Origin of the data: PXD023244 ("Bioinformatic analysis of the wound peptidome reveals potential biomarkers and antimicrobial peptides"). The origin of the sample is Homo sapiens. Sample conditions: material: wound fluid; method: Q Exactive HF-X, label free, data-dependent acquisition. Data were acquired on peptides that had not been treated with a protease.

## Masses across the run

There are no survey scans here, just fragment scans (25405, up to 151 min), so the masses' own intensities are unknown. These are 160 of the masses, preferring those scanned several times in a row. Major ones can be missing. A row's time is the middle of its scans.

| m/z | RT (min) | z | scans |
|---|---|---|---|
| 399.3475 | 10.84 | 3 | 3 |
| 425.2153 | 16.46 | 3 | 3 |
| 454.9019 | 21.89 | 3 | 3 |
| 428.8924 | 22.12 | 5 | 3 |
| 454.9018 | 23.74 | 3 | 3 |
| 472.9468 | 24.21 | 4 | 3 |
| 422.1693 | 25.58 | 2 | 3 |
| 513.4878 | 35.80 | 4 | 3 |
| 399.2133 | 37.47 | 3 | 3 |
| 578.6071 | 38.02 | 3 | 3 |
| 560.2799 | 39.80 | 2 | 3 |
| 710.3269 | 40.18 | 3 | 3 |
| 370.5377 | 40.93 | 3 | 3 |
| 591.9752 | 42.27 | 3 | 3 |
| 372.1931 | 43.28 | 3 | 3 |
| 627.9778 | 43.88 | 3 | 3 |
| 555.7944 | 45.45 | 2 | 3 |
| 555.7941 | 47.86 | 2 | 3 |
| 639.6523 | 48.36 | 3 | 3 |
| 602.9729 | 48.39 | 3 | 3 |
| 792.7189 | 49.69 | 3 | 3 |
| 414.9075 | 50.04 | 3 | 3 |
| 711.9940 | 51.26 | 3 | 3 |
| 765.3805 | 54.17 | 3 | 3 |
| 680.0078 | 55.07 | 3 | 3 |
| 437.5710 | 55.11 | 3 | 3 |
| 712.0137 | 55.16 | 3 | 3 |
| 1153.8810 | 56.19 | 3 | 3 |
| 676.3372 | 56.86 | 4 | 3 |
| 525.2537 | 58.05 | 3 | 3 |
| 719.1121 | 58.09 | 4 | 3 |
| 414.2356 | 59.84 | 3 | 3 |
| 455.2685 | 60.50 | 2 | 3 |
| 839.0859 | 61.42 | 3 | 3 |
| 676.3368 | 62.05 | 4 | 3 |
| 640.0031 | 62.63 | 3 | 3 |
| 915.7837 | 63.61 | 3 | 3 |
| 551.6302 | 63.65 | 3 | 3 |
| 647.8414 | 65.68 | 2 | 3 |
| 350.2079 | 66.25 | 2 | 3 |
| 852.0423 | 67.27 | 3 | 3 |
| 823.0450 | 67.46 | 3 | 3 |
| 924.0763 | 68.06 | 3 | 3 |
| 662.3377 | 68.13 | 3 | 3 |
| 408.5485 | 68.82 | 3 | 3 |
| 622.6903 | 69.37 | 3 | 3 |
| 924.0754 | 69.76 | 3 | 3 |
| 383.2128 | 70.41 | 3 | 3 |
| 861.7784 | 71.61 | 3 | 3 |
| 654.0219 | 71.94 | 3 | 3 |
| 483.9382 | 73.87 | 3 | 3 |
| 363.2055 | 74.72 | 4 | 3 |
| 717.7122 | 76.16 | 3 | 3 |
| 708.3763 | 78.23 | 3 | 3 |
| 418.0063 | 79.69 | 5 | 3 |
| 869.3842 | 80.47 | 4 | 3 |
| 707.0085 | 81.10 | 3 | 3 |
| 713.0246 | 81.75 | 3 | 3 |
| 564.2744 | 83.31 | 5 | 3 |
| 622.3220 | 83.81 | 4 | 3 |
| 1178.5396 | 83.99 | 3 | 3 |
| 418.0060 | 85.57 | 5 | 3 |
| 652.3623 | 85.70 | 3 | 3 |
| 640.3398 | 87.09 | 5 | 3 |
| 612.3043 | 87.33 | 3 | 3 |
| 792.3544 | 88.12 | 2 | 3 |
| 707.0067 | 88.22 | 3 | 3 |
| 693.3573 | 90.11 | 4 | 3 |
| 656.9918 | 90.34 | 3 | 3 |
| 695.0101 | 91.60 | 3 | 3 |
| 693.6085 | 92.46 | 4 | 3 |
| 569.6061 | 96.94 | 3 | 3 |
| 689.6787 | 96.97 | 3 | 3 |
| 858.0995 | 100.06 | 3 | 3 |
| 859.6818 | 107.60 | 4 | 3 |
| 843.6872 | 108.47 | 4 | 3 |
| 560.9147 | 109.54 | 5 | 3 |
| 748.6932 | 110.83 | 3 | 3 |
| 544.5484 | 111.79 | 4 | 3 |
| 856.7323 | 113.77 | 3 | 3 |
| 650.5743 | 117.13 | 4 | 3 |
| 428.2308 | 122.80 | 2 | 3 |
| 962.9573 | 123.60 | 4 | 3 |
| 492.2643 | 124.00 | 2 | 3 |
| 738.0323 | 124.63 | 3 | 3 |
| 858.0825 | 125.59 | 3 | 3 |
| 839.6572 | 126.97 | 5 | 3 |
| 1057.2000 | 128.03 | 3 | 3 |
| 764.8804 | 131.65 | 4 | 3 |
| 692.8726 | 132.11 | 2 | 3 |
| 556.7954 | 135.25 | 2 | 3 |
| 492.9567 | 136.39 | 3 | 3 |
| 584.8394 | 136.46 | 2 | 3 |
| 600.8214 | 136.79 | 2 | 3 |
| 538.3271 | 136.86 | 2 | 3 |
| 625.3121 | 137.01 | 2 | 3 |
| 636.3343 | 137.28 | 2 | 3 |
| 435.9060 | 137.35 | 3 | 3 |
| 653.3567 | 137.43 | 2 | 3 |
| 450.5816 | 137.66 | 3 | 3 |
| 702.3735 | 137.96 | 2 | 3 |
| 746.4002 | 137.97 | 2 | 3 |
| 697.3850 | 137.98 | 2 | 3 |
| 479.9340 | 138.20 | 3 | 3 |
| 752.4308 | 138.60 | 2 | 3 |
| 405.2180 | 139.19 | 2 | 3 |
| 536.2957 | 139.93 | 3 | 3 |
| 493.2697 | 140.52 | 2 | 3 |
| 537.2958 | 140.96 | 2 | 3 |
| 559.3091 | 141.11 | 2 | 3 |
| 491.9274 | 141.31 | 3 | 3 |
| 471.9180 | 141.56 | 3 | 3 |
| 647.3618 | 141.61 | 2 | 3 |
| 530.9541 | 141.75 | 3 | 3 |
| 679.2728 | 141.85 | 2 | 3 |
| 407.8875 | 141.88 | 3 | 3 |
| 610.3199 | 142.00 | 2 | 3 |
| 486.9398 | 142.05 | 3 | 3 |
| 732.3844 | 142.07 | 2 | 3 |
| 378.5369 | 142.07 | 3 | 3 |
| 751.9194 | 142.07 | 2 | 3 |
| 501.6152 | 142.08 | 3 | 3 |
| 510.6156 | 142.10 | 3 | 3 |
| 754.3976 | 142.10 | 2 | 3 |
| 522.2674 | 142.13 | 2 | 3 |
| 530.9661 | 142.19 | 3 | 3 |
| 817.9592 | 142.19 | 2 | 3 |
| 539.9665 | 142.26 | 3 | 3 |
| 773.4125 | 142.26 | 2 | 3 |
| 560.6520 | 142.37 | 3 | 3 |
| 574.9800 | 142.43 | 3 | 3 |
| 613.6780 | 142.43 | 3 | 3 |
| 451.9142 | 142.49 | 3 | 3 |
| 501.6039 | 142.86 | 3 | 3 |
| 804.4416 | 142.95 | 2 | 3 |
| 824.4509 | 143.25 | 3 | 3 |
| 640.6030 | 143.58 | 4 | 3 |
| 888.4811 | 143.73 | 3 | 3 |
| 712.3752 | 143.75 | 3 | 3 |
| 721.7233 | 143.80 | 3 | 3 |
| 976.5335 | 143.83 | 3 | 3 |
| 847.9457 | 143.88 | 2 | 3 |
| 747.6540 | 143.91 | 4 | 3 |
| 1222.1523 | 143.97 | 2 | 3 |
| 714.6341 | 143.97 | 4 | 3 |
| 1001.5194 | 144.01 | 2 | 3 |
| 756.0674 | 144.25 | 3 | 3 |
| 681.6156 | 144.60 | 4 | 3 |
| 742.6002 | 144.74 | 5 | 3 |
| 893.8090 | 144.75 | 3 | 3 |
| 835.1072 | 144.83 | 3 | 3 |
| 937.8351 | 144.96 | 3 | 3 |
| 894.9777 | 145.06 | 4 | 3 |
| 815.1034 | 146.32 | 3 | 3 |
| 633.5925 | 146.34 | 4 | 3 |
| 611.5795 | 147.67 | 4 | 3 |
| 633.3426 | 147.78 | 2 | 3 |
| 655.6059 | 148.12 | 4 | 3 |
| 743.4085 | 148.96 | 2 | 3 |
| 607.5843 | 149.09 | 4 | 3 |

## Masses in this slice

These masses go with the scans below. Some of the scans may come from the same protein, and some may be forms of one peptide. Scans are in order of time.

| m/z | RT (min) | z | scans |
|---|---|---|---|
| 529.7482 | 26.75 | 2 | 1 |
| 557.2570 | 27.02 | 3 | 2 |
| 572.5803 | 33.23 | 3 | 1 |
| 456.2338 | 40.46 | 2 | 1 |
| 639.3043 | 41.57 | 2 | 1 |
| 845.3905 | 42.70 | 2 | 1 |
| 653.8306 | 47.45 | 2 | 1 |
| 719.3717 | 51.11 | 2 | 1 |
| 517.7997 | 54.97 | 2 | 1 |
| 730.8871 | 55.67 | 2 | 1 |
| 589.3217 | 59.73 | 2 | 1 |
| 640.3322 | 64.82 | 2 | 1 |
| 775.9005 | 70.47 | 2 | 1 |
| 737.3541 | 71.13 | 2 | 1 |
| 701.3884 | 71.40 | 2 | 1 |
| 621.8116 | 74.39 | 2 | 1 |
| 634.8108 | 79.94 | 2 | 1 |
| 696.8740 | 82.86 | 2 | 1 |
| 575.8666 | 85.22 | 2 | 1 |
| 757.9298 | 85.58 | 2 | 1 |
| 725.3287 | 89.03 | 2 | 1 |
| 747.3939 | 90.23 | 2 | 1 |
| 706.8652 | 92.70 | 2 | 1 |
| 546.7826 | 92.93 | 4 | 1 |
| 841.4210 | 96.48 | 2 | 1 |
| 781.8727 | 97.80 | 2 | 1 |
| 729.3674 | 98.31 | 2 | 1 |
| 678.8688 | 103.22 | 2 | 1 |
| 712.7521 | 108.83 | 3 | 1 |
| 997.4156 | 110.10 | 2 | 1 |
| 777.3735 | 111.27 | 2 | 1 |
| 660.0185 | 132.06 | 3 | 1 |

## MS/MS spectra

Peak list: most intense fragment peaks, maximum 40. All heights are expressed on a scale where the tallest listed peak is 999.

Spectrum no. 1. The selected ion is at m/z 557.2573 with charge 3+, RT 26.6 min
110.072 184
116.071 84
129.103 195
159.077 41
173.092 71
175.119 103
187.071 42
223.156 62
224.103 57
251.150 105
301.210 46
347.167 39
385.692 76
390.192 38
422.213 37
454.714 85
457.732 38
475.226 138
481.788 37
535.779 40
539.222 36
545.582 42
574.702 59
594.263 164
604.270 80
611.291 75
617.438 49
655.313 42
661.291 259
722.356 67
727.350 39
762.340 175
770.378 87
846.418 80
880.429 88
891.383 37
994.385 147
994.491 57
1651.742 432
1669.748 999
Ion assignments: 175.119 is y1; 347.167 is y3; 475.226 is y4; 604.270 is y5; 661.291 is y6; 762.340 is y7; 891.383 is y8; 422.213 is b4; 594.263 is b6; 722.356 is b7; 390.192 is b8++; 454.714 is b9++; 1669.748 is parent
Possible identities:
* [Gln->pyro-Glu]-QGPRGDKGETGEQGDR | very strong, 99%
From: Collagen alpha-1(I) chain (COL1A1, P02452)

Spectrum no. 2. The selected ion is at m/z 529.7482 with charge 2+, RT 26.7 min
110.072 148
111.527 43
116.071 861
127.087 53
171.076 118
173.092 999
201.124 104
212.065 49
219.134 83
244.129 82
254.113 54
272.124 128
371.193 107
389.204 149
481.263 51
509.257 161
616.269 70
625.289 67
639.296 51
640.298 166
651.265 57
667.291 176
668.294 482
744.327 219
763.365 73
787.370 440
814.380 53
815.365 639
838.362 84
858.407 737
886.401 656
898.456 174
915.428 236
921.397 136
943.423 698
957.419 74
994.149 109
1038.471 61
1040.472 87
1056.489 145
Ion assignments: 116.071 is y1; 173.092 is y2; 244.129 is y3; 616.269 is b6; 744.327 is b8; 815.365 is b9; 886.401 is b10; 943.423 is b11; 787.370 is a9; 858.407 is a10; 915.428 is a11
Possible identities:
* TGDRGEAGAAGP | very strong, 98%
From: Collagen alpha-2(I) chain (COL1A2, P08123)

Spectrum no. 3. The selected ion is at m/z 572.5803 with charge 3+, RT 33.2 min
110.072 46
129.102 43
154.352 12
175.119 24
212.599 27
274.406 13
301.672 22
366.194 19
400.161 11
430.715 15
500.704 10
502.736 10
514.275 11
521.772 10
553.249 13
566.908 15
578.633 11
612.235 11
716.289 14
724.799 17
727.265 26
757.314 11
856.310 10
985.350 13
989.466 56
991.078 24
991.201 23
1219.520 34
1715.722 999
Ion assignments: 175.119 is y1; 301.672 is y5++; 366.194 is y6++; 430.715 is y7++; 989.466 is y8; 1219.520 is y10; 724.799 is y12++; 612.235 is b5; 727.265 is b6; 856.310 is b7; 985.350 is b8; 514.275 is y4-NH3; 716.289 is y12-NH3++; 566.908 is parent-NH3+++; 1715.722 is parent
Possible identities:
* [Gln->pyro-Glu]-QRNDDDEEEAARER | very strong, 99%
From: Caldesmon (CALD1, Q05682)

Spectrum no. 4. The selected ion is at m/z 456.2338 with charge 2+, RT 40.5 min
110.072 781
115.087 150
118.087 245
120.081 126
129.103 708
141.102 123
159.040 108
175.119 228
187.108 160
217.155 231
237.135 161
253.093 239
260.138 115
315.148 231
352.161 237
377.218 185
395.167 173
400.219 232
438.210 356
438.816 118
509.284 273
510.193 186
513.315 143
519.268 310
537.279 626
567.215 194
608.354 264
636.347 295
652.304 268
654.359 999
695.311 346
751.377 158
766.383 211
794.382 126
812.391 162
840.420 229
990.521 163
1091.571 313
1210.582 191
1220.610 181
Ion assignments: nothing assigned
Possible identities: unidentified

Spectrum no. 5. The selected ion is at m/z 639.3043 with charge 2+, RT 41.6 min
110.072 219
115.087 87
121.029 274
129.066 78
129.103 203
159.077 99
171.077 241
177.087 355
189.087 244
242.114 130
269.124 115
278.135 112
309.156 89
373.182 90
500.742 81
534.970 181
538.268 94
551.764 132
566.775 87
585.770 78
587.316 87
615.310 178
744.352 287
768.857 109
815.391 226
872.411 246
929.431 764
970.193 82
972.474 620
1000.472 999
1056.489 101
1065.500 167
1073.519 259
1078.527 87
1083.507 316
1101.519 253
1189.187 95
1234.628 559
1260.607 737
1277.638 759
Ion assignments: 177.087 is y2; 278.135 is y3; 373.182 is b3; 615.310 is b5; 744.352 is b6; 815.391 is b7; 872.411 is b8; 929.431 is b9; 1000.472 is b10; 500.742 is b10++; 1101.519 is b11; 159.077 is y2-H2O; 1083.507 is b11-H2O; 585.770 is b12-H2O++; 189.087 is a2; 587.316 is a5; 972.474 is a10; 1073.519 is a11; 129.066 is AG internal
Possible identities:
* SERLEEAGGATSA | very strong, 99%
From: Myosin-2 (MYH2, Q9UKX2) (or a close relative)

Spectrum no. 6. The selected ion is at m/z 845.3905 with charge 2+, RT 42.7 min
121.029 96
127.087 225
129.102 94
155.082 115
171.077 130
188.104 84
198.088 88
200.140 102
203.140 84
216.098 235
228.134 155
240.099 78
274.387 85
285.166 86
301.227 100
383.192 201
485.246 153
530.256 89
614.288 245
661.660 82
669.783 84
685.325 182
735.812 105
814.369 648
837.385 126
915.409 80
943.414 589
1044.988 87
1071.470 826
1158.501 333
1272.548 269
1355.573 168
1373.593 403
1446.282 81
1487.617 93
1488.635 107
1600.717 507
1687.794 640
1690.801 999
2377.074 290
Ion assignments: 203.140 is y2; 285.166 is b2; 485.246 is b4; 614.288 is b5; 685.325 is b6; 814.369 is b7; 943.414 is b8; 1071.470 is b9; 1158.501 is b10; 1272.548 is b11; 1373.593 is b12; 1600.717 is b14; 1355.573 is b12-H2O; 735.812 is b13-NH3++; 188.104 is QS-CO internal; 198.088 is QS-H2O internal; 200.140 is NL-CO internal; 216.098 is QS internal; 228.134 is NL internal
Possible identities:
* RQAEEAEEQSNTNLA | very strong, 99%
From: Myosin-2 (MYH2, Q9UKX2)

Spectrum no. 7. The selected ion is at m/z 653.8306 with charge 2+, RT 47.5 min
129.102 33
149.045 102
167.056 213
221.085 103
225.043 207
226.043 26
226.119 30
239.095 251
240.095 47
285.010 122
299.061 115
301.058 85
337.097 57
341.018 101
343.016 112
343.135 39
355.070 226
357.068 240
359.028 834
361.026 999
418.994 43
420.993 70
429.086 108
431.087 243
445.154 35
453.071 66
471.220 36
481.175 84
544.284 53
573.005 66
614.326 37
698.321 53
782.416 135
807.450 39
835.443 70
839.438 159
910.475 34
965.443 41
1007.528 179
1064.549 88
Ion assignments: 614.326 is y6; 782.416 is y8; 839.438 is y9; 910.475 is y10; 1007.528 is y11; 1064.549 is y12
Possible identities:
* GNAGPAGPAGPRGEV | strong, 90%
From: Collagen alpha-2(I) chain (COL1A2, P08123)

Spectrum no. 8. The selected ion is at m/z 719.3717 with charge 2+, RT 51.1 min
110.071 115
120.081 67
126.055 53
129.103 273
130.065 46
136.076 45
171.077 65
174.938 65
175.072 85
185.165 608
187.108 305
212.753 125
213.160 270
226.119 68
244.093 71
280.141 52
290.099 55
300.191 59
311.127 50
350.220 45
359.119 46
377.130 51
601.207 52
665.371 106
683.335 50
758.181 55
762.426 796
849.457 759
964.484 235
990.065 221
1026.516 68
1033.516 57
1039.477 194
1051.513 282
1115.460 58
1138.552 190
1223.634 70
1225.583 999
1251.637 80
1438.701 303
Ion assignments: 187.108 is y2; 665.371 is y6; 762.426 is y7; 849.457 is y8; 964.484 is y9; 1051.513 is y10; 1138.552 is y11; 1225.583 is y12; 213.160 is b2; 300.191 is b3; 1026.516 is b10; 1251.637 is b12; 1033.516 is y10-H2O; 185.165 is a2; 1223.634 is a12; 175.072 is SS internal; 226.119 is PQ internal; 290.099 is SSD internal; 377.130 is SSSD internal
Possible identities:
* LVSSSDSPPRPQPA | very strong, 99%
From: Reticulon-4 (RTN4, Q9NQC3)

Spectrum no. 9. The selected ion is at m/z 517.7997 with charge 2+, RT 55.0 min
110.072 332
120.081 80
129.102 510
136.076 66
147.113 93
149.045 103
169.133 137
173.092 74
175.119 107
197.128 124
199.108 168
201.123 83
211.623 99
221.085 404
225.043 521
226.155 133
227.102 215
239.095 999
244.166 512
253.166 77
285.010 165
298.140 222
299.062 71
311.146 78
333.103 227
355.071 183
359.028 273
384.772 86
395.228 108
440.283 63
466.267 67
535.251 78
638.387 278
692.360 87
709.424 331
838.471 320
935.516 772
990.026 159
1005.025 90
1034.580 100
Ion assignments: 147.113 is y1; 244.166 is y2; 440.283 is y4; 638.387 is y6; 709.424 is y7; 838.471 is y8; 935.516 is y9; 197.128 is b2; 692.360 is b7; 129.102 is y1-H2O; 226.155 is y2-H2O; 169.133 is a2; 298.140 is PEA internal; 395.228 is PTPV internal
Possible identities:
* VPEAPTPVPK | very strong, 99%
From: Titin (TTN, Q8WZ42)

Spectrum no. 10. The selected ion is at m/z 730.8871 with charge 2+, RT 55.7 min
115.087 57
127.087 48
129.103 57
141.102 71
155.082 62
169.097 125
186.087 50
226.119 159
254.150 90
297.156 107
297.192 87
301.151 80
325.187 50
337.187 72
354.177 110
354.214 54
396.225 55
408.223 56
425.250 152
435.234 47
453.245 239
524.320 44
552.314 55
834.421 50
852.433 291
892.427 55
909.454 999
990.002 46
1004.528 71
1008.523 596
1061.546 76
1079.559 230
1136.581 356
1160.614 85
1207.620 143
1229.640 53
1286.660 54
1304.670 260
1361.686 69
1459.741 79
Ion assignments: 301.151 is y3; 852.433 is y9; 909.454 is y10; 1008.523 is y11; 1079.559 is y12; 1136.581 is y13; 1207.620 is y14; 1304.670 is y15; 1361.686 is y16; 254.150 is b3; 325.187 is b4; 453.245 is b6; 552.314 is b7; 1160.614 is b14; 186.087 is y2-H2O; 834.421 is y9-H2O; 892.427 is y10-NH3; 1061.546 is y12-H2O; 1286.660 is y15-H2O; 435.234 is b6-H2O; 129.103 is a2; 297.192 is a4; 425.250 is a6; 524.320 is a7; 127.087 is GP-CO internal; 141.102 is PA-CO internal; 155.082 is GP internal; 169.097 is PA internal; 226.119 is PQ internal; 297.156 is PAGA internal; 396.225 is PAGAV internal
Possible identities:
* VGPAGAVGPRGPSGPQG | very strong, 99%
From: Collagen alpha-2(I) chain (COL1A2, P08123)

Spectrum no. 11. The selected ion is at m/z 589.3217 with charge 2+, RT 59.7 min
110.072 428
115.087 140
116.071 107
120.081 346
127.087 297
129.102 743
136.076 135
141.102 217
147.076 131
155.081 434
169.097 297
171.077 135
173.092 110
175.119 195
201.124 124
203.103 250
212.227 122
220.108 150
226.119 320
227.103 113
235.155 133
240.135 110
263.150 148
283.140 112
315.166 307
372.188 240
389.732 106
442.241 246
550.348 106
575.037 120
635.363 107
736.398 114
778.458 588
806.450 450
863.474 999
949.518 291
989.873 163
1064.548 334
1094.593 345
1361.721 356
Ion assignments: 147.076 is y2; 315.166 is y4; 372.188 is y5; 736.398 is y9; 949.518 is y11; 1064.548 is y12; 442.241 is b4; 806.450 is b8; 863.474 is b9; 201.124 is a2; 778.458 is a8; 226.119 is GPA internal; 283.140 is GPAG internal
Possible identities:
* IDGRPGPIGPAGA | very strong, 99%
From: Collagen alpha-2(I) chain (COL1A2, P08123)

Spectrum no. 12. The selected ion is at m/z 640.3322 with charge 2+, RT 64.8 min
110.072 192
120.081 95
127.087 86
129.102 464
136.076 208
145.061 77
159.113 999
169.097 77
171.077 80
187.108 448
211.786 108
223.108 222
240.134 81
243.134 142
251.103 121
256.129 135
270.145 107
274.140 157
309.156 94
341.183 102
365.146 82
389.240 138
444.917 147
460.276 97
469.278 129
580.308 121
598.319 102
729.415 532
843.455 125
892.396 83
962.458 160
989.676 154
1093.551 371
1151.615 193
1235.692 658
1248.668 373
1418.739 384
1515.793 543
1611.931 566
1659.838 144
Ion assignments: 389.240 is y3; 460.276 is y4; 729.415 is y7; 843.455 is y8; 1093.551 is y10; 187.108 is b2; 274.140 is b3; 243.134 is y2-H2O; 169.097 is b2-H2O; 256.129 is b3-H2O; 159.113 is a2; 270.145 is PAT internal; 341.183 is PATA internal; 365.146 is SYN internal; 469.278 is PATAK internal; 598.319 is PATAKE internal; 136.076 is imm(Y)
Possible identities:
* SVSYNPATAKEI | very strong, 99%
From: Carbonic anhydrase 1 (CA1, P00915)

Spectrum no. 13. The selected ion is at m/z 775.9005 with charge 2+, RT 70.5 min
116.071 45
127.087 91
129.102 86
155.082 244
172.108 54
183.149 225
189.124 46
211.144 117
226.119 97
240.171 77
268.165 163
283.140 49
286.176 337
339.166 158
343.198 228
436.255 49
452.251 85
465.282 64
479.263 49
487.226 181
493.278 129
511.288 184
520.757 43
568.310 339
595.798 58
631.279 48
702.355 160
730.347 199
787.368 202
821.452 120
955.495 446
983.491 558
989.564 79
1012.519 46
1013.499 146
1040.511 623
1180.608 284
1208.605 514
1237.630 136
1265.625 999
Ion assignments: 189.124 is y2; 286.176 is y3; 343.198 is y4; 511.288 is y6; 568.310 is y7; 821.452 is y10; 487.226 is b5; 631.279 is b7; 730.347 is b8; 787.368 is b9; 983.491 is b11; 1040.511 is b12; 520.757 is b12++; 1208.605 is b14; 1265.625 is b15; 268.165 is y3-H2O; 595.798 is b14-H2O++; 702.355 is a8; 955.495 is a11; 1012.519 is a12; 1180.608 is a14; 1237.630 is a15; 127.087 is GP-CO internal; 155.082 is GP internal; 183.149 is PI-CO internal; 211.144 is PI internal; 226.119 is GPA internal; 283.140 is GPAG internal; 436.255 is PAGPI internal; 479.263 is PVGPAG internal
Possible identities:
* ARGSDGSVGPVGPAGPIG | very strong, 99%
From: Collagen alpha-2(I) chain (COL1A2, P08123)

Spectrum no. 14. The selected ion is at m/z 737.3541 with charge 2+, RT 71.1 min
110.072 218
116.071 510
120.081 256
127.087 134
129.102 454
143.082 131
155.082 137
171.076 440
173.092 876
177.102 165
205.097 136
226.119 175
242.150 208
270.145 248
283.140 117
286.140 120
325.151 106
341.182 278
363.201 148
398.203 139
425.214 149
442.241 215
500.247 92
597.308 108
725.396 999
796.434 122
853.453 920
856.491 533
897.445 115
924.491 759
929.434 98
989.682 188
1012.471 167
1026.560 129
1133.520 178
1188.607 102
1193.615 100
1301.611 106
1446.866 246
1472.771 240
Ion assignments: 116.071 is y1; 173.092 is y2; 341.182 is y4; 398.203 is y5; 897.445 is y11; 1012.471 is y12; 205.097 is b2; 1133.520 is b13; 1301.611 is b15; 155.082 is y2-H2O; 226.119 is y3-H2O; 177.102 is a2; 283.140 is GPAG internal; 286.140 is GLD internal; 120.081 is imm(F)
Possible identities:
* GFSGLDGAKGDAGPAGP | strong, 90%
From: Collagen alpha-1(I) chain (COL1A1, P02452)

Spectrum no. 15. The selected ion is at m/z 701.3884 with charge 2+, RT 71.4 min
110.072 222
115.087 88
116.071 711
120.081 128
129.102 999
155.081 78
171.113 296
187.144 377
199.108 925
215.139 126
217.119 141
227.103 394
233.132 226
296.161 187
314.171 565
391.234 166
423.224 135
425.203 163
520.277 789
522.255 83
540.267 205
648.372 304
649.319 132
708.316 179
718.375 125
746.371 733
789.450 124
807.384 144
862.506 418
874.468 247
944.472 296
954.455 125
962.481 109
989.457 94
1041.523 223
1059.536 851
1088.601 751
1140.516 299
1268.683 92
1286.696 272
Ion assignments: 116.071 is y1; 217.119 is y2; 314.171 is y3; 540.267 is y5; 962.481 is y9; 1059.536 is y10; 215.139 is b2; 862.506 is b8; 1088.601 is b10; 1286.696 is b12; 199.108 is y2-H2O; 296.161 is y3-H2O; 425.203 is y4-H2O; 522.255 is y5-H2O; 944.472 is y9-H2O; 1041.523 is y10-H2O; 1268.683 is b12-H2O; 187.144 is a2; 227.103 is EP internal; 391.234 is PPPV internal; 423.224 is PPVE internal; 520.277 is PPPVE internal; 649.319 is PPVEPE internal
Possible identities:
* TIKPPPVEPEPTP | very strong, 99%
From: Titin (TTN, Q8WZ42)

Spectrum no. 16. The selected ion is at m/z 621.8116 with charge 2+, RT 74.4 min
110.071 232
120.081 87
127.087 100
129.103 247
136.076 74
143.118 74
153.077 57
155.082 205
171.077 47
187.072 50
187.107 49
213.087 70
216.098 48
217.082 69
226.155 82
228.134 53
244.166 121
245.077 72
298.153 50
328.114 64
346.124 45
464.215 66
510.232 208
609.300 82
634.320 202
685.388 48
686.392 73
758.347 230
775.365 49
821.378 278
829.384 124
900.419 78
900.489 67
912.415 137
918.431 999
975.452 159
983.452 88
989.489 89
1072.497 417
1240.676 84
Ion assignments: 298.153 is y3; 510.232 is y5; 609.300 is y6; 821.378 is y8; 918.431 is y9; 975.452 is y10; 1072.497 is y11; 634.320 is b7; 900.419 is y9-H2O; 143.118 is a2; 127.087 is PG-CO internal; 155.082 is PG internal; 213.087 is PD internal; 464.215 is PGPPD internal; 110.071 is imm(H)
Possible identities:
* GLPGPPDVPDHAA | very strong, 99%
From: Inter-alpha-trypsin inhibitor heavy chain H4 (ITIH4, Q14624)

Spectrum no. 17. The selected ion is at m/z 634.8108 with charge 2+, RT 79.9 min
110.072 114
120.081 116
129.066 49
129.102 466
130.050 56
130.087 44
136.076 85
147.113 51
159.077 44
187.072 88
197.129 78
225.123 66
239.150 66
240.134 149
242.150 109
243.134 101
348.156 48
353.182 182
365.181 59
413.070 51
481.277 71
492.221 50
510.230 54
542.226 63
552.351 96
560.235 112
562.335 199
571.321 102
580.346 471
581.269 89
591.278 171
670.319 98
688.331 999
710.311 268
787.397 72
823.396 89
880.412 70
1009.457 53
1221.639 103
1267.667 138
Ion assignments: 510.230 is b5; 581.269 is b6; 710.311 is b7; 823.396 is b8; 880.412 is b9; 1009.457 is b10; 242.150 is y2-H2O; 243.134 is y2-NH3; 492.221 is b5-H2O; 110.072 is imm(H)
Possible identities:
* HADSVAELGEQI | very strong, 99%
From: Myosin-2 (MYH2, Q9UKX2) (or a close relative)

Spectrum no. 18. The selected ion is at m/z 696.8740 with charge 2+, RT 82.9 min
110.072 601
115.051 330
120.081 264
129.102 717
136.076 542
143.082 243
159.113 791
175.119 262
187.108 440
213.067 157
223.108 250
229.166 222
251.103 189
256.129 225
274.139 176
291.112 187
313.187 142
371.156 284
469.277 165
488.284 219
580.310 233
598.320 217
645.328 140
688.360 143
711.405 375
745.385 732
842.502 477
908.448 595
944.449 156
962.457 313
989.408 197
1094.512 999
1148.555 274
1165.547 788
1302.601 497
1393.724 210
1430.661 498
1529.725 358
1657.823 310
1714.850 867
Compared with scan 12, this peptide measures about 113.08 Da heavier. Recurring here: that scan's b2 and b3. Moved by the same mass: that scan's y7 to 842.502 (y8 here).
Ion assignments: 842.502 is y8; 187.108 is b2; 274.139 is b3; 1148.555 is b11; 256.129 is b3-H2O; 159.113 is a2; 688.360 is parent-NH3++; 469.277 is PATAK internal; 598.320 is PATAKE internal; 136.076 is imm(Y)
Possible identities:
* SVSYNPATAKEII | strong, 90%
From: Carbonic anhydrase 1 (CA1, P00915)

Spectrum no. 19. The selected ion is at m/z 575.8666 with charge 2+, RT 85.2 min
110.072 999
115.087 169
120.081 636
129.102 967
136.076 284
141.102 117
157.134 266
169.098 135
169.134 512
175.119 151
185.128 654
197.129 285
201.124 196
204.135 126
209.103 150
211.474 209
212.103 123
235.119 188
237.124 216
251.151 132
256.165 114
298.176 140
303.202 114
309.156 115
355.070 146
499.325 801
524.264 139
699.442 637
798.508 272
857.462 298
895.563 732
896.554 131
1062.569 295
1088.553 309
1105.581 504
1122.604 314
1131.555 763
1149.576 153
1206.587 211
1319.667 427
Ion assignments: 204.135 is y2; 303.202 is y3; 499.325 is y5; 699.442 is y7; 798.508 is y8; 895.563 is y9; 185.128 is b2; 256.165 is b3; 129.102 is y1-H2O; 157.134 is a2; 298.176 is PVT internal
Possible identities:
* IAAPVTVPVVGK | very strong, 99%
From: Titin (TTN, Q8WZ42)

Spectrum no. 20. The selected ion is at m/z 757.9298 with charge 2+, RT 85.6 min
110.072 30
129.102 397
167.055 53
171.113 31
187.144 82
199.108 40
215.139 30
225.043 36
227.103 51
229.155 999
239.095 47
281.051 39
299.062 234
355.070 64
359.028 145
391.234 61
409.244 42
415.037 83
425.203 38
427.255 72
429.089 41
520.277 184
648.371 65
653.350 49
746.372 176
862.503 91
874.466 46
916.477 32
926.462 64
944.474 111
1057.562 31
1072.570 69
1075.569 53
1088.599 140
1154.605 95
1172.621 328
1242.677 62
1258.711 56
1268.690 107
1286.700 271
Relative to scan 15, this peptide measures about 113.08 Da heavier. The peaks in common include scan 15's b2, b8, b10 and b12. Shifted by that mass: scan 15's y1 to 229.155 (y2 here), y3 to 427.255 (y4 here), y5 to 653.350 (y6 here), y9 to 1075.569 (y10 here), y10 to 1172.621 (y11 here).
Ion assignments: 229.155 is y2; 427.255 is y4; 653.350 is y6; 1075.569 is y10; 1172.621 is y11; 215.139 is b2; 862.503 is b8; 1088.599 is b10; 1286.700 is b12; 409.244 is y4-H2O; 1057.562 is y10-H2O; 1154.605 is y11-H2O; 1268.690 is b12-H2O; 187.144 is a2; 1258.711 is a12; 171.113 is PT-CO internal; 199.108 is PT internal; 227.103 is EP internal; 391.234 is PPPV internal; 425.203 is PEPT internal; 520.277 is PPPVE internal
Possible identities:
* TIKPPPVEPEPTPI | strong, 90%
From: Titin (TTN, Q8WZ42)

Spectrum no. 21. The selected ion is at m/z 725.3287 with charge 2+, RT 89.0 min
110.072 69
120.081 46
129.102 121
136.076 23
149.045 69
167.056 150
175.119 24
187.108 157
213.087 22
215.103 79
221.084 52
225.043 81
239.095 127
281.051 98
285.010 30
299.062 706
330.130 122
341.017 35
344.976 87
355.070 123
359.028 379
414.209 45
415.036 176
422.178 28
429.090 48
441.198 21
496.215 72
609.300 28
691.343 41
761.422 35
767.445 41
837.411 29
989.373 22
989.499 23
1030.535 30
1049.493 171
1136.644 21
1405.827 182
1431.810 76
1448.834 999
Ion assignments: 496.215 is y5; 609.300 is y6; 837.411 is y8; 1049.493 is y10; 215.103 is b2; 330.130 is b3; 187.108 is a2; 110.072 is imm(H)
Possible identities:
* DVDAPDIDIHGPDA | strong, 90%
From: Neuroblast differentiation-associated protein AHNAK (AHNAK, Q09666)

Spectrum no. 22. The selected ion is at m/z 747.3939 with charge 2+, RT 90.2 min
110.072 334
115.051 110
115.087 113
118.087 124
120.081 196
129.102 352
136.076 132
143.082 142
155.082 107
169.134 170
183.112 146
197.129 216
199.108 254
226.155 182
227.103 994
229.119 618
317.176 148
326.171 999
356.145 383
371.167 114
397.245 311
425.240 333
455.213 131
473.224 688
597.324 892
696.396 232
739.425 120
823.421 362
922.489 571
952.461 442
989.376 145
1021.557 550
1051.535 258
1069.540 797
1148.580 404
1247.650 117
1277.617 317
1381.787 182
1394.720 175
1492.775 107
Ion assignments: 118.087 is y1; 473.224 is y4; 1069.540 is y9; 197.129 is b2; 326.171 is b3; 425.240 is b4; 1021.557 is b9; 1247.650 is b11; 229.119 is y2-H2O; 455.213 is y4-H2O; 1051.535 is y9-H2O; 169.134 is a2; 397.245 is a4; 356.145 is EPE internal; 597.324 is PKELE internal
Possible identities:
* VPEVPKELEPEEV | very strong, 99%
From: Titin (TTN, Q8WZ42)

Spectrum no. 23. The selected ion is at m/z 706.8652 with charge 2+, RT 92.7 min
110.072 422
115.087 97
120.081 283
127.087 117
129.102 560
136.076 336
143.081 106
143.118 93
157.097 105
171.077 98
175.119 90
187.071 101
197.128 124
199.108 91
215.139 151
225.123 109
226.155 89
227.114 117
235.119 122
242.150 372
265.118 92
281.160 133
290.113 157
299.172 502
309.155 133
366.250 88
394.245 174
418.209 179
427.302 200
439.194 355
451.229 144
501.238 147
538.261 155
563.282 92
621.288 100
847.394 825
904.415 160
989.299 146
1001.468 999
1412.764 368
Ion assignments: 227.114 is y2; 439.194 is y4; 538.261 is y5; 847.394 is y8; 904.415 is y9; 1001.468 is y10; 501.238 is y10++; 242.150 is b2; 299.172 is b3; 225.123 is b2-NH3; 281.160 is b3-H2O; 394.245 is b4-H2O; 197.128 is VP internal; 563.282 is PGPPDV internal; 621.288 is PPDVPD internal; 110.072 is imm(H)
Possible identities:
* QLGLPGPPDVPDHA | very strong, 99%
From: Inter-alpha-trypsin inhibitor heavy chain H4 (ITIH4, Q14624)

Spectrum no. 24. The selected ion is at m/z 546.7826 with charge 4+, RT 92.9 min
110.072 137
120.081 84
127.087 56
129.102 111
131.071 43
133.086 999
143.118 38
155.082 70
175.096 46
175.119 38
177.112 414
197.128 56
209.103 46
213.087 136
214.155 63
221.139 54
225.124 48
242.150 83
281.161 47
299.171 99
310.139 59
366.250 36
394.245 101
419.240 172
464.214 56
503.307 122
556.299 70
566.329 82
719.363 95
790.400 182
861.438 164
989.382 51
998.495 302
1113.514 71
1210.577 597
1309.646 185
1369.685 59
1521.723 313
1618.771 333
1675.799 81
Against scan 23, this peptide measures about 771.39 Da heavier. Shared peaks include scan 23's b2 and b3. Shifted by that mass: scan 23's y2 to 998.495 (y8 here), y4 to 1210.577 (y10 here), y5 to 1309.646 (y11 here), y8 to 1618.771 (y14 here), y9 to 1675.799 (y15 here).
Ion assignments: 175.119 is y1; 419.240 is y3; 556.299 is y4; 719.363 is y5; 790.400 is y6; 861.438 is y7; 998.495 is y8; 1113.514 is y9; 1210.577 is y10; 1309.646 is y11; 1521.723 is y13; 1618.771 is y14; 1675.799 is y15; 242.150 is b2; 299.171 is b3; 566.329 is b6; 225.124 is b2-NH3; 281.161 is b3-H2O; 394.245 is b4-H2O; 214.155 is a2; 127.087 is PG-CO internal; 155.082 is PG internal; 197.128 is VP internal; 209.103 is HA internal; 213.087 is PD internal; 310.139 is PPD internal; 464.214 is PGPPD internal; 110.072 is imm(H); 120.081 is imm(F)
Possible identities:
* QLGLPGPPDVPDHAAYHPFR | very strong, 99%
From: Inter-alpha-trypsin inhibitor heavy chain H4 (ITIH4, Q14624)

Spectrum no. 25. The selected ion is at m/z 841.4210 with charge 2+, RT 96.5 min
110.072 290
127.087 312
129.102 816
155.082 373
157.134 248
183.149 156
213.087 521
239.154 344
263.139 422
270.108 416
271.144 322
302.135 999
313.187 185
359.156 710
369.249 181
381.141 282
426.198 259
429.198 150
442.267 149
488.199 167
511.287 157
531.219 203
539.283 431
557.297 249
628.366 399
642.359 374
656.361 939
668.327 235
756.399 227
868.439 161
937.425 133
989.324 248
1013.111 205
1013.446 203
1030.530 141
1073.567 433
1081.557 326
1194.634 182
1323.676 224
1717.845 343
Ion assignments: 302.135 is y3; 359.156 is y4; 488.199 is y5; 442.267 is b4; 557.297 is b5; 656.361 is b6; 868.439 is b8; 1081.557 is b10; 1194.634 is b11; 1323.676 is b12; 539.283 is b5-H2O; 628.366 is a6; 270.108 is GPD internal; 426.198 is PDVN internal; 429.198 is VDVD internal; 668.327 is PDVNIE internal
Possible identities:
* KVDVDVPDVNIEGPDA | very strong, 99%
From: Neuroblast differentiation-associated protein AHNAK (AHNAK, Q09666)

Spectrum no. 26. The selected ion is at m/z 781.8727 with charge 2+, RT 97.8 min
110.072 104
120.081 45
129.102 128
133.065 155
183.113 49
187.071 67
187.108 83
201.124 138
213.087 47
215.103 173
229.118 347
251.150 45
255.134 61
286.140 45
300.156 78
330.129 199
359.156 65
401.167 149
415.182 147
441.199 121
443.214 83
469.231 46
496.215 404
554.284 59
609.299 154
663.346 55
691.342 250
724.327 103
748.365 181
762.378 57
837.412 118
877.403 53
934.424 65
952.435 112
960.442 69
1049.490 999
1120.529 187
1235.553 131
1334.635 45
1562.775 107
Compared with scan 21, this peptide measures about 113.09 Da heavier. Shared peaks include that scan's y5, y6, y8 and y10. Shifted by that mass: that scan's b3 to 443.214 (b4 here).
Ion assignments: 359.156 is y4; 496.215 is y5; 609.299 is y6; 724.327 is y7; 837.412 is y8; 952.435 is y9; 1049.490 is y10; 1120.529 is y11; 1235.553 is y12; 1334.635 is y13; 229.118 is b2; 443.214 is b4; 187.071 is y2-H2O; 934.424 is y9-H2O; 201.124 is a2; 187.108 is DV-CO internal; 213.087 is PD internal; 215.103 is DV internal; 251.150 is IH internal; 286.140 is VDA internal; 330.129 is DVD internal; 401.167 is DVDA internal; 441.199 is PDID internal; 554.284 is PDIDI internal; 691.342 is PDIDIH internal; 110.072 is imm(H)
Possible identities:
* IDVDAPDIDIHGPDA | very strong, 99%
From: Neuroblast differentiation-associated protein AHNAK (AHNAK, Q09666)

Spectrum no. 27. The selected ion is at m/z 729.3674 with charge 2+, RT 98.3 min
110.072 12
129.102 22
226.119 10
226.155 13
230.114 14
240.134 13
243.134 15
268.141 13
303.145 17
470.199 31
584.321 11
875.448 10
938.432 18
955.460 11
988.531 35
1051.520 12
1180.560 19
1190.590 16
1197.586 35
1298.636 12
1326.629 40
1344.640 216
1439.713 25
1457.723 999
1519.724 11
Ion assignments: 875.448 is y7; 988.531 is y8; 1190.590 is y10; 268.141 is b2; 470.199 is b4; 955.460 is b8; 1197.586 is b10; 1326.629 is b11; 243.134 is y2-H2O; 938.432 is b8-NH3; 1051.520 is b9-NH3; 1180.560 is b10-NH3; 1298.636 is a11; 1457.723 is parent
Possible identities:
* [Gln->pyro-Glu]-QRSDLSRELEEI | very strong, 99%
From: Myosin-2 (MYH2, Q9UKX2) (or a close relative)

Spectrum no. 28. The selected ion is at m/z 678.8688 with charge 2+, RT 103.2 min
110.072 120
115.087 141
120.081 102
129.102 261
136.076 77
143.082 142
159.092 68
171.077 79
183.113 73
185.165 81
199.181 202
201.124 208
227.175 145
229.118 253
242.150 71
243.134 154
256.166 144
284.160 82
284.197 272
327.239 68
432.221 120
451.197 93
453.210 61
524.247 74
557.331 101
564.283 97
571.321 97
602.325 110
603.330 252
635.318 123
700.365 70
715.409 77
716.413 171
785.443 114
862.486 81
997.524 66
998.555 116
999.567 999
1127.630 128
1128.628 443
Ion assignments: 1128.628 is y10; 229.118 is b2; 785.443 is b7; 997.524 is b9; 243.134 is y2-H2O; 201.124 is a2
Possible identities:
* VESEIKVPDVEL | strong, 90%
From: Neuroblast differentiation-associated protein AHNAK (AHNAK, Q09666)

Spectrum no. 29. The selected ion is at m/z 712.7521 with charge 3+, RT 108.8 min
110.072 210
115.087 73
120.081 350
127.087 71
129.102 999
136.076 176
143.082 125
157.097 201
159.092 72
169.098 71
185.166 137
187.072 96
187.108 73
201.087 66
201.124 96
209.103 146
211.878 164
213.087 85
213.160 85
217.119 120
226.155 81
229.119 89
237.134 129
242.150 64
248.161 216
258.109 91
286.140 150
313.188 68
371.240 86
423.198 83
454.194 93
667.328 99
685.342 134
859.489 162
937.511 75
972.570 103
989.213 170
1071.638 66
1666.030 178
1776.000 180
Ion assignments: 248.161 is y2; 859.489 is y8; 972.570 is y9; 1071.638 is y10; 1666.030 is y15; 157.097 is b2; 286.140 is b3; 937.511 is b9; 1776.000 is b17; 454.194 is b5-NH3; 129.102 is a2; 185.166 is VL-CO internal; 187.072 is GE internal; 201.087 is EA internal; 201.124 is LD-CO internal; 213.160 is VL internal; 226.155 is PK internal; 229.119 is LD internal; 242.150 is LQ internal; 258.109 is GEA internal; 313.188 is ALQ internal
Possible identities:
* VGEANPKLQKVLDALQAIKT | strong, 90%
From: Carbonic anhydrase 1 (CA1, P00915)

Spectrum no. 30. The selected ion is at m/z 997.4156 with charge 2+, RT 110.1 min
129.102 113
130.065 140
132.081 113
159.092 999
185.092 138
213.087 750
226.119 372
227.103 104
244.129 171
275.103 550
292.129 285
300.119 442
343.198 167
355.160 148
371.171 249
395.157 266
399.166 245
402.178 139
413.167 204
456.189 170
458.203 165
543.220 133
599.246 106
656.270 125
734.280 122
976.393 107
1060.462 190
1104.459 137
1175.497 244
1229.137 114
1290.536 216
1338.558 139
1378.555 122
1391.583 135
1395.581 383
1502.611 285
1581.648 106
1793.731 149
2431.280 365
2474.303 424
Ion assignments: 292.129 is y2; 1060.462 is y9; 1175.497 is y10; 1338.558 is y11; 1395.581 is y12; 1581.648 is y13; 1793.731 is y15; 413.167 is b4; 599.246 is b5; 656.270 is b6; 402.178 is y3-H2O; 1378.555 is y12-NH3; 395.157 is b4-H2O; 300.119 is SPD internal; 355.160 is PEQ internal; 399.166 is PDW internal; 456.189 is PDWG internal; 734.280 is PDWGYD internal; 159.092 is imm(W)
Possible identities:
* [Acetyl]-ASPDWGYDDKNGPEQWS | strong, 90%
From: Carbonic anhydrase 1 (CA1, P00915)

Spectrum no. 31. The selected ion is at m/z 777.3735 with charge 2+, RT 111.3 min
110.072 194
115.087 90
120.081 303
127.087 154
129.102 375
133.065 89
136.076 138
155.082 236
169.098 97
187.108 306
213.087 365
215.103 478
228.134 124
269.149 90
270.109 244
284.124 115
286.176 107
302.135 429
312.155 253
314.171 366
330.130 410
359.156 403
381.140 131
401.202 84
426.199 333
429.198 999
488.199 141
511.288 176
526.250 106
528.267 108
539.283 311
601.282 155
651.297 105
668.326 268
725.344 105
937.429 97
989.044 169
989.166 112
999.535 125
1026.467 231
Relative to scan 25, this peptide measures about 128.10 Da lighter. Recurring here: scan 25's y3, y4 and y5. Shifted by that mass: scan 25's b4 to 314.171 (b3 here), b5 to 429.198 (b4 here), b6 to 528.267 (b5 here).
Ion assignments: 302.135 is y3; 359.156 is y4; 488.199 is y5; 601.282 is y6; 1026.467 is y10; 215.103 is b2; 314.171 is b3; 429.198 is b4; 528.267 is b5; 284.124 is y3-H2O; 187.108 is a2; 286.176 is a3; 401.202 is a4; 127.087 is GP-CO internal; 155.082 is GP internal; 213.087 is PD internal; 228.134 is NI internal; 270.109 is GPD internal; 312.155 is DVP internal; 330.130 is DVD internal; 426.199 is PDVN internal; 539.283 is PDVNI internal; 668.326 is PDVNIE internal
Possible identities:
* VDVDVPDVNIEGPDA | very strong, 99%
From: Neuroblast differentiation-associated protein AHNAK (AHNAK, Q09666)

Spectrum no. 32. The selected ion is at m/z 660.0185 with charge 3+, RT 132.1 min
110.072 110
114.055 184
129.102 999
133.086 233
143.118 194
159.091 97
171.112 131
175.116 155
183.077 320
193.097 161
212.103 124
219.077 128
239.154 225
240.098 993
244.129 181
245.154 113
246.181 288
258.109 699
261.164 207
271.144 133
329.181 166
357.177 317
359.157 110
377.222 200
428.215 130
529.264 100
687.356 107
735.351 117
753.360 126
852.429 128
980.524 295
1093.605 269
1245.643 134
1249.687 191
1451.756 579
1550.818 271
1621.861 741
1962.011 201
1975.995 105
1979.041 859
Ion assignments: 246.181 is y2; 377.222 is y3; 753.360 is y6; 852.429 is y7; 980.524 is y8; 1093.605 is y9; 1249.687 is y11; 1451.756 is y13; 1550.818 is y14; 1621.861 is y15; 114.055 is b1; 258.109 is b3; 357.177 is b4; 428.215 is b5; 735.351 is y6-H2O; 183.077 is b2-H2O; 240.098 is b3-H2O; 329.181 is a4; 143.118 is VA-CO internal; 171.112 is VA internal; 244.129 is SGV internal; 359.157 is VSDG internal
Possible identities:
* [Acetyl]-ASGVAVSDGVIKVFNDMKV | very strong, 99%
From: Cofilin-1 (CFL1, P23528)

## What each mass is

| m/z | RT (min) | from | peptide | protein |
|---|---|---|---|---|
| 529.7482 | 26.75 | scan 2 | TGDRGEAGAAGP | COL1A2 |
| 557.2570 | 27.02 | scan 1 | [Gln->pyro-Glu]-QGPRGDKGETGEQGDR | COL1A1 |
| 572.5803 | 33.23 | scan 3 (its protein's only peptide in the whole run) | [Gln->pyro-Glu]-QRNDDDEEEAARER | CALD1 (rests on one peptide) |
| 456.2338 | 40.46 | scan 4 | not assigned | - |
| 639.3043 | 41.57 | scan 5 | SERLEEAGGATSA | MYH2 (or a close relative) |
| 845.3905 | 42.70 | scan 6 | RQAEEAEEQSNTNLA | MYH2 |
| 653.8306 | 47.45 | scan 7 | GNAGPAGPAGPRGEV | COL1A2 |
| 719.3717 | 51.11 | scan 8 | LVSSSDSPPRPQPA | RTN4 |
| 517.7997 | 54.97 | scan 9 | VPEAPTPVPK | TTN |
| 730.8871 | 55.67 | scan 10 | VGPAGAVGPRGPSGPQG | COL1A2 |
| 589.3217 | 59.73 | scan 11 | IDGRPGPIGPAGA | COL1A2 |
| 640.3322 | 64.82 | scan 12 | SVSYNPATAKEI | CA1 |
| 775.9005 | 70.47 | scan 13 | ARGSDGSVGPVGPAGPIG | COL1A2 |
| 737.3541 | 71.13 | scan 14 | GFSGLDGAKGDAGPAGP | COL1A1 |
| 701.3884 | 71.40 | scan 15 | TIKPPPVEPEPTP | TTN |
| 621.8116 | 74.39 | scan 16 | GLPGPPDVPDHAA | ITIH4 |
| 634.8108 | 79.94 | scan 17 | HADSVAELGEQI | MYH2 (or a close relative) |
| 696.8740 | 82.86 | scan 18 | SVSYNPATAKEII | CA1 |
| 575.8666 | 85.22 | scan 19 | IAAPVTVPVVGK | TTN |
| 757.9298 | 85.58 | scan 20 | TIKPPPVEPEPTPI | TTN |
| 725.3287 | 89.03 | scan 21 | DVDAPDIDIHGPDA | AHNAK |
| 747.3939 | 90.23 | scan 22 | VPEVPKELEPEEV | TTN |
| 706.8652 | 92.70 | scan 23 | QLGLPGPPDVPDHA | ITIH4 |
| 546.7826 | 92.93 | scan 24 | QLGLPGPPDVPDHAAYHPFR | ITIH4 |
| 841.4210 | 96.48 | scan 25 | KVDVDVPDVNIEGPDA | AHNAK |
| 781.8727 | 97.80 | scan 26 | IDVDAPDIDIHGPDA | AHNAK |
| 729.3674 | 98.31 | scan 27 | [Gln->pyro-Glu]-QRSDLSRELEEI | MYH2 (or a close relative) |
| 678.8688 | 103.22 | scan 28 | VESEIKVPDVEL | AHNAK |
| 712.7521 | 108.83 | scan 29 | VGEANPKLQKVLDALQAIKT | CA1 |
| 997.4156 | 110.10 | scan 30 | [Acetyl]-ASPDWGYDDKNGPEQWS | CA1 |
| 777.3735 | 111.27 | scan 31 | VDVDVPDVNIEGPDA | AHNAK |
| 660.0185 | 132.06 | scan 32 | [Acetyl]-ASGVAVSDGVIKVFNDMKV | CFL1 |

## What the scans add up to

- Scans 1 and 14: 2 peptides of Collagen alpha-1(I) chain (COL1A1, P02452). These scans cover residues 269-285 and 1090-1105 of its 1464 residues.
- Scans 2, 7, 10, 11 and 13: 5 peptides of Collagen alpha-2(I) chain (COL1A2, P08123). These scans cover residues 233-250, 271-285, 473-485, 690-701 and 987-1003 of its 1366 residues.
- Scans 5, 6, 17 and 27: 4 peptides of Myosin-2 (MYH2, Q9UKX2). These scans cover residues 1141-1165, 1202-1213 and 1886-1900 of its 1941 residues. 3 of the peptides could also come from a close relative.
- Scans 9, 15, 19, 20 and 22: 5 peptides of Titin (TTN, Q8WZ42). These scans cover residues 10823-10835, 11204-11213 and 11958-11982 of its 34350 residues.
- Scans 12, 18, 29 and 30: 4 peptides of Carbonic anhydrase 1 (CA1, P00915). These scans cover residues 2-18, 49-61 and 151-170 of its 261 residues.
- Scans 16, 23 and 24: 3 peptides of Inter-alpha-trypsin inhibitor heavy chain H4 (ITIH4, Q14624). These scans cover residues 669-688 of its 930 residues.
- Scans 21, 25, 26, 28 and 31: 5 peptides of Neuroblast differentiation-associated protein AHNAK (AHNAK, Q09666). These scans cover residues 843-854, 3185-3200 and 3260-3274 of its 5890 residues.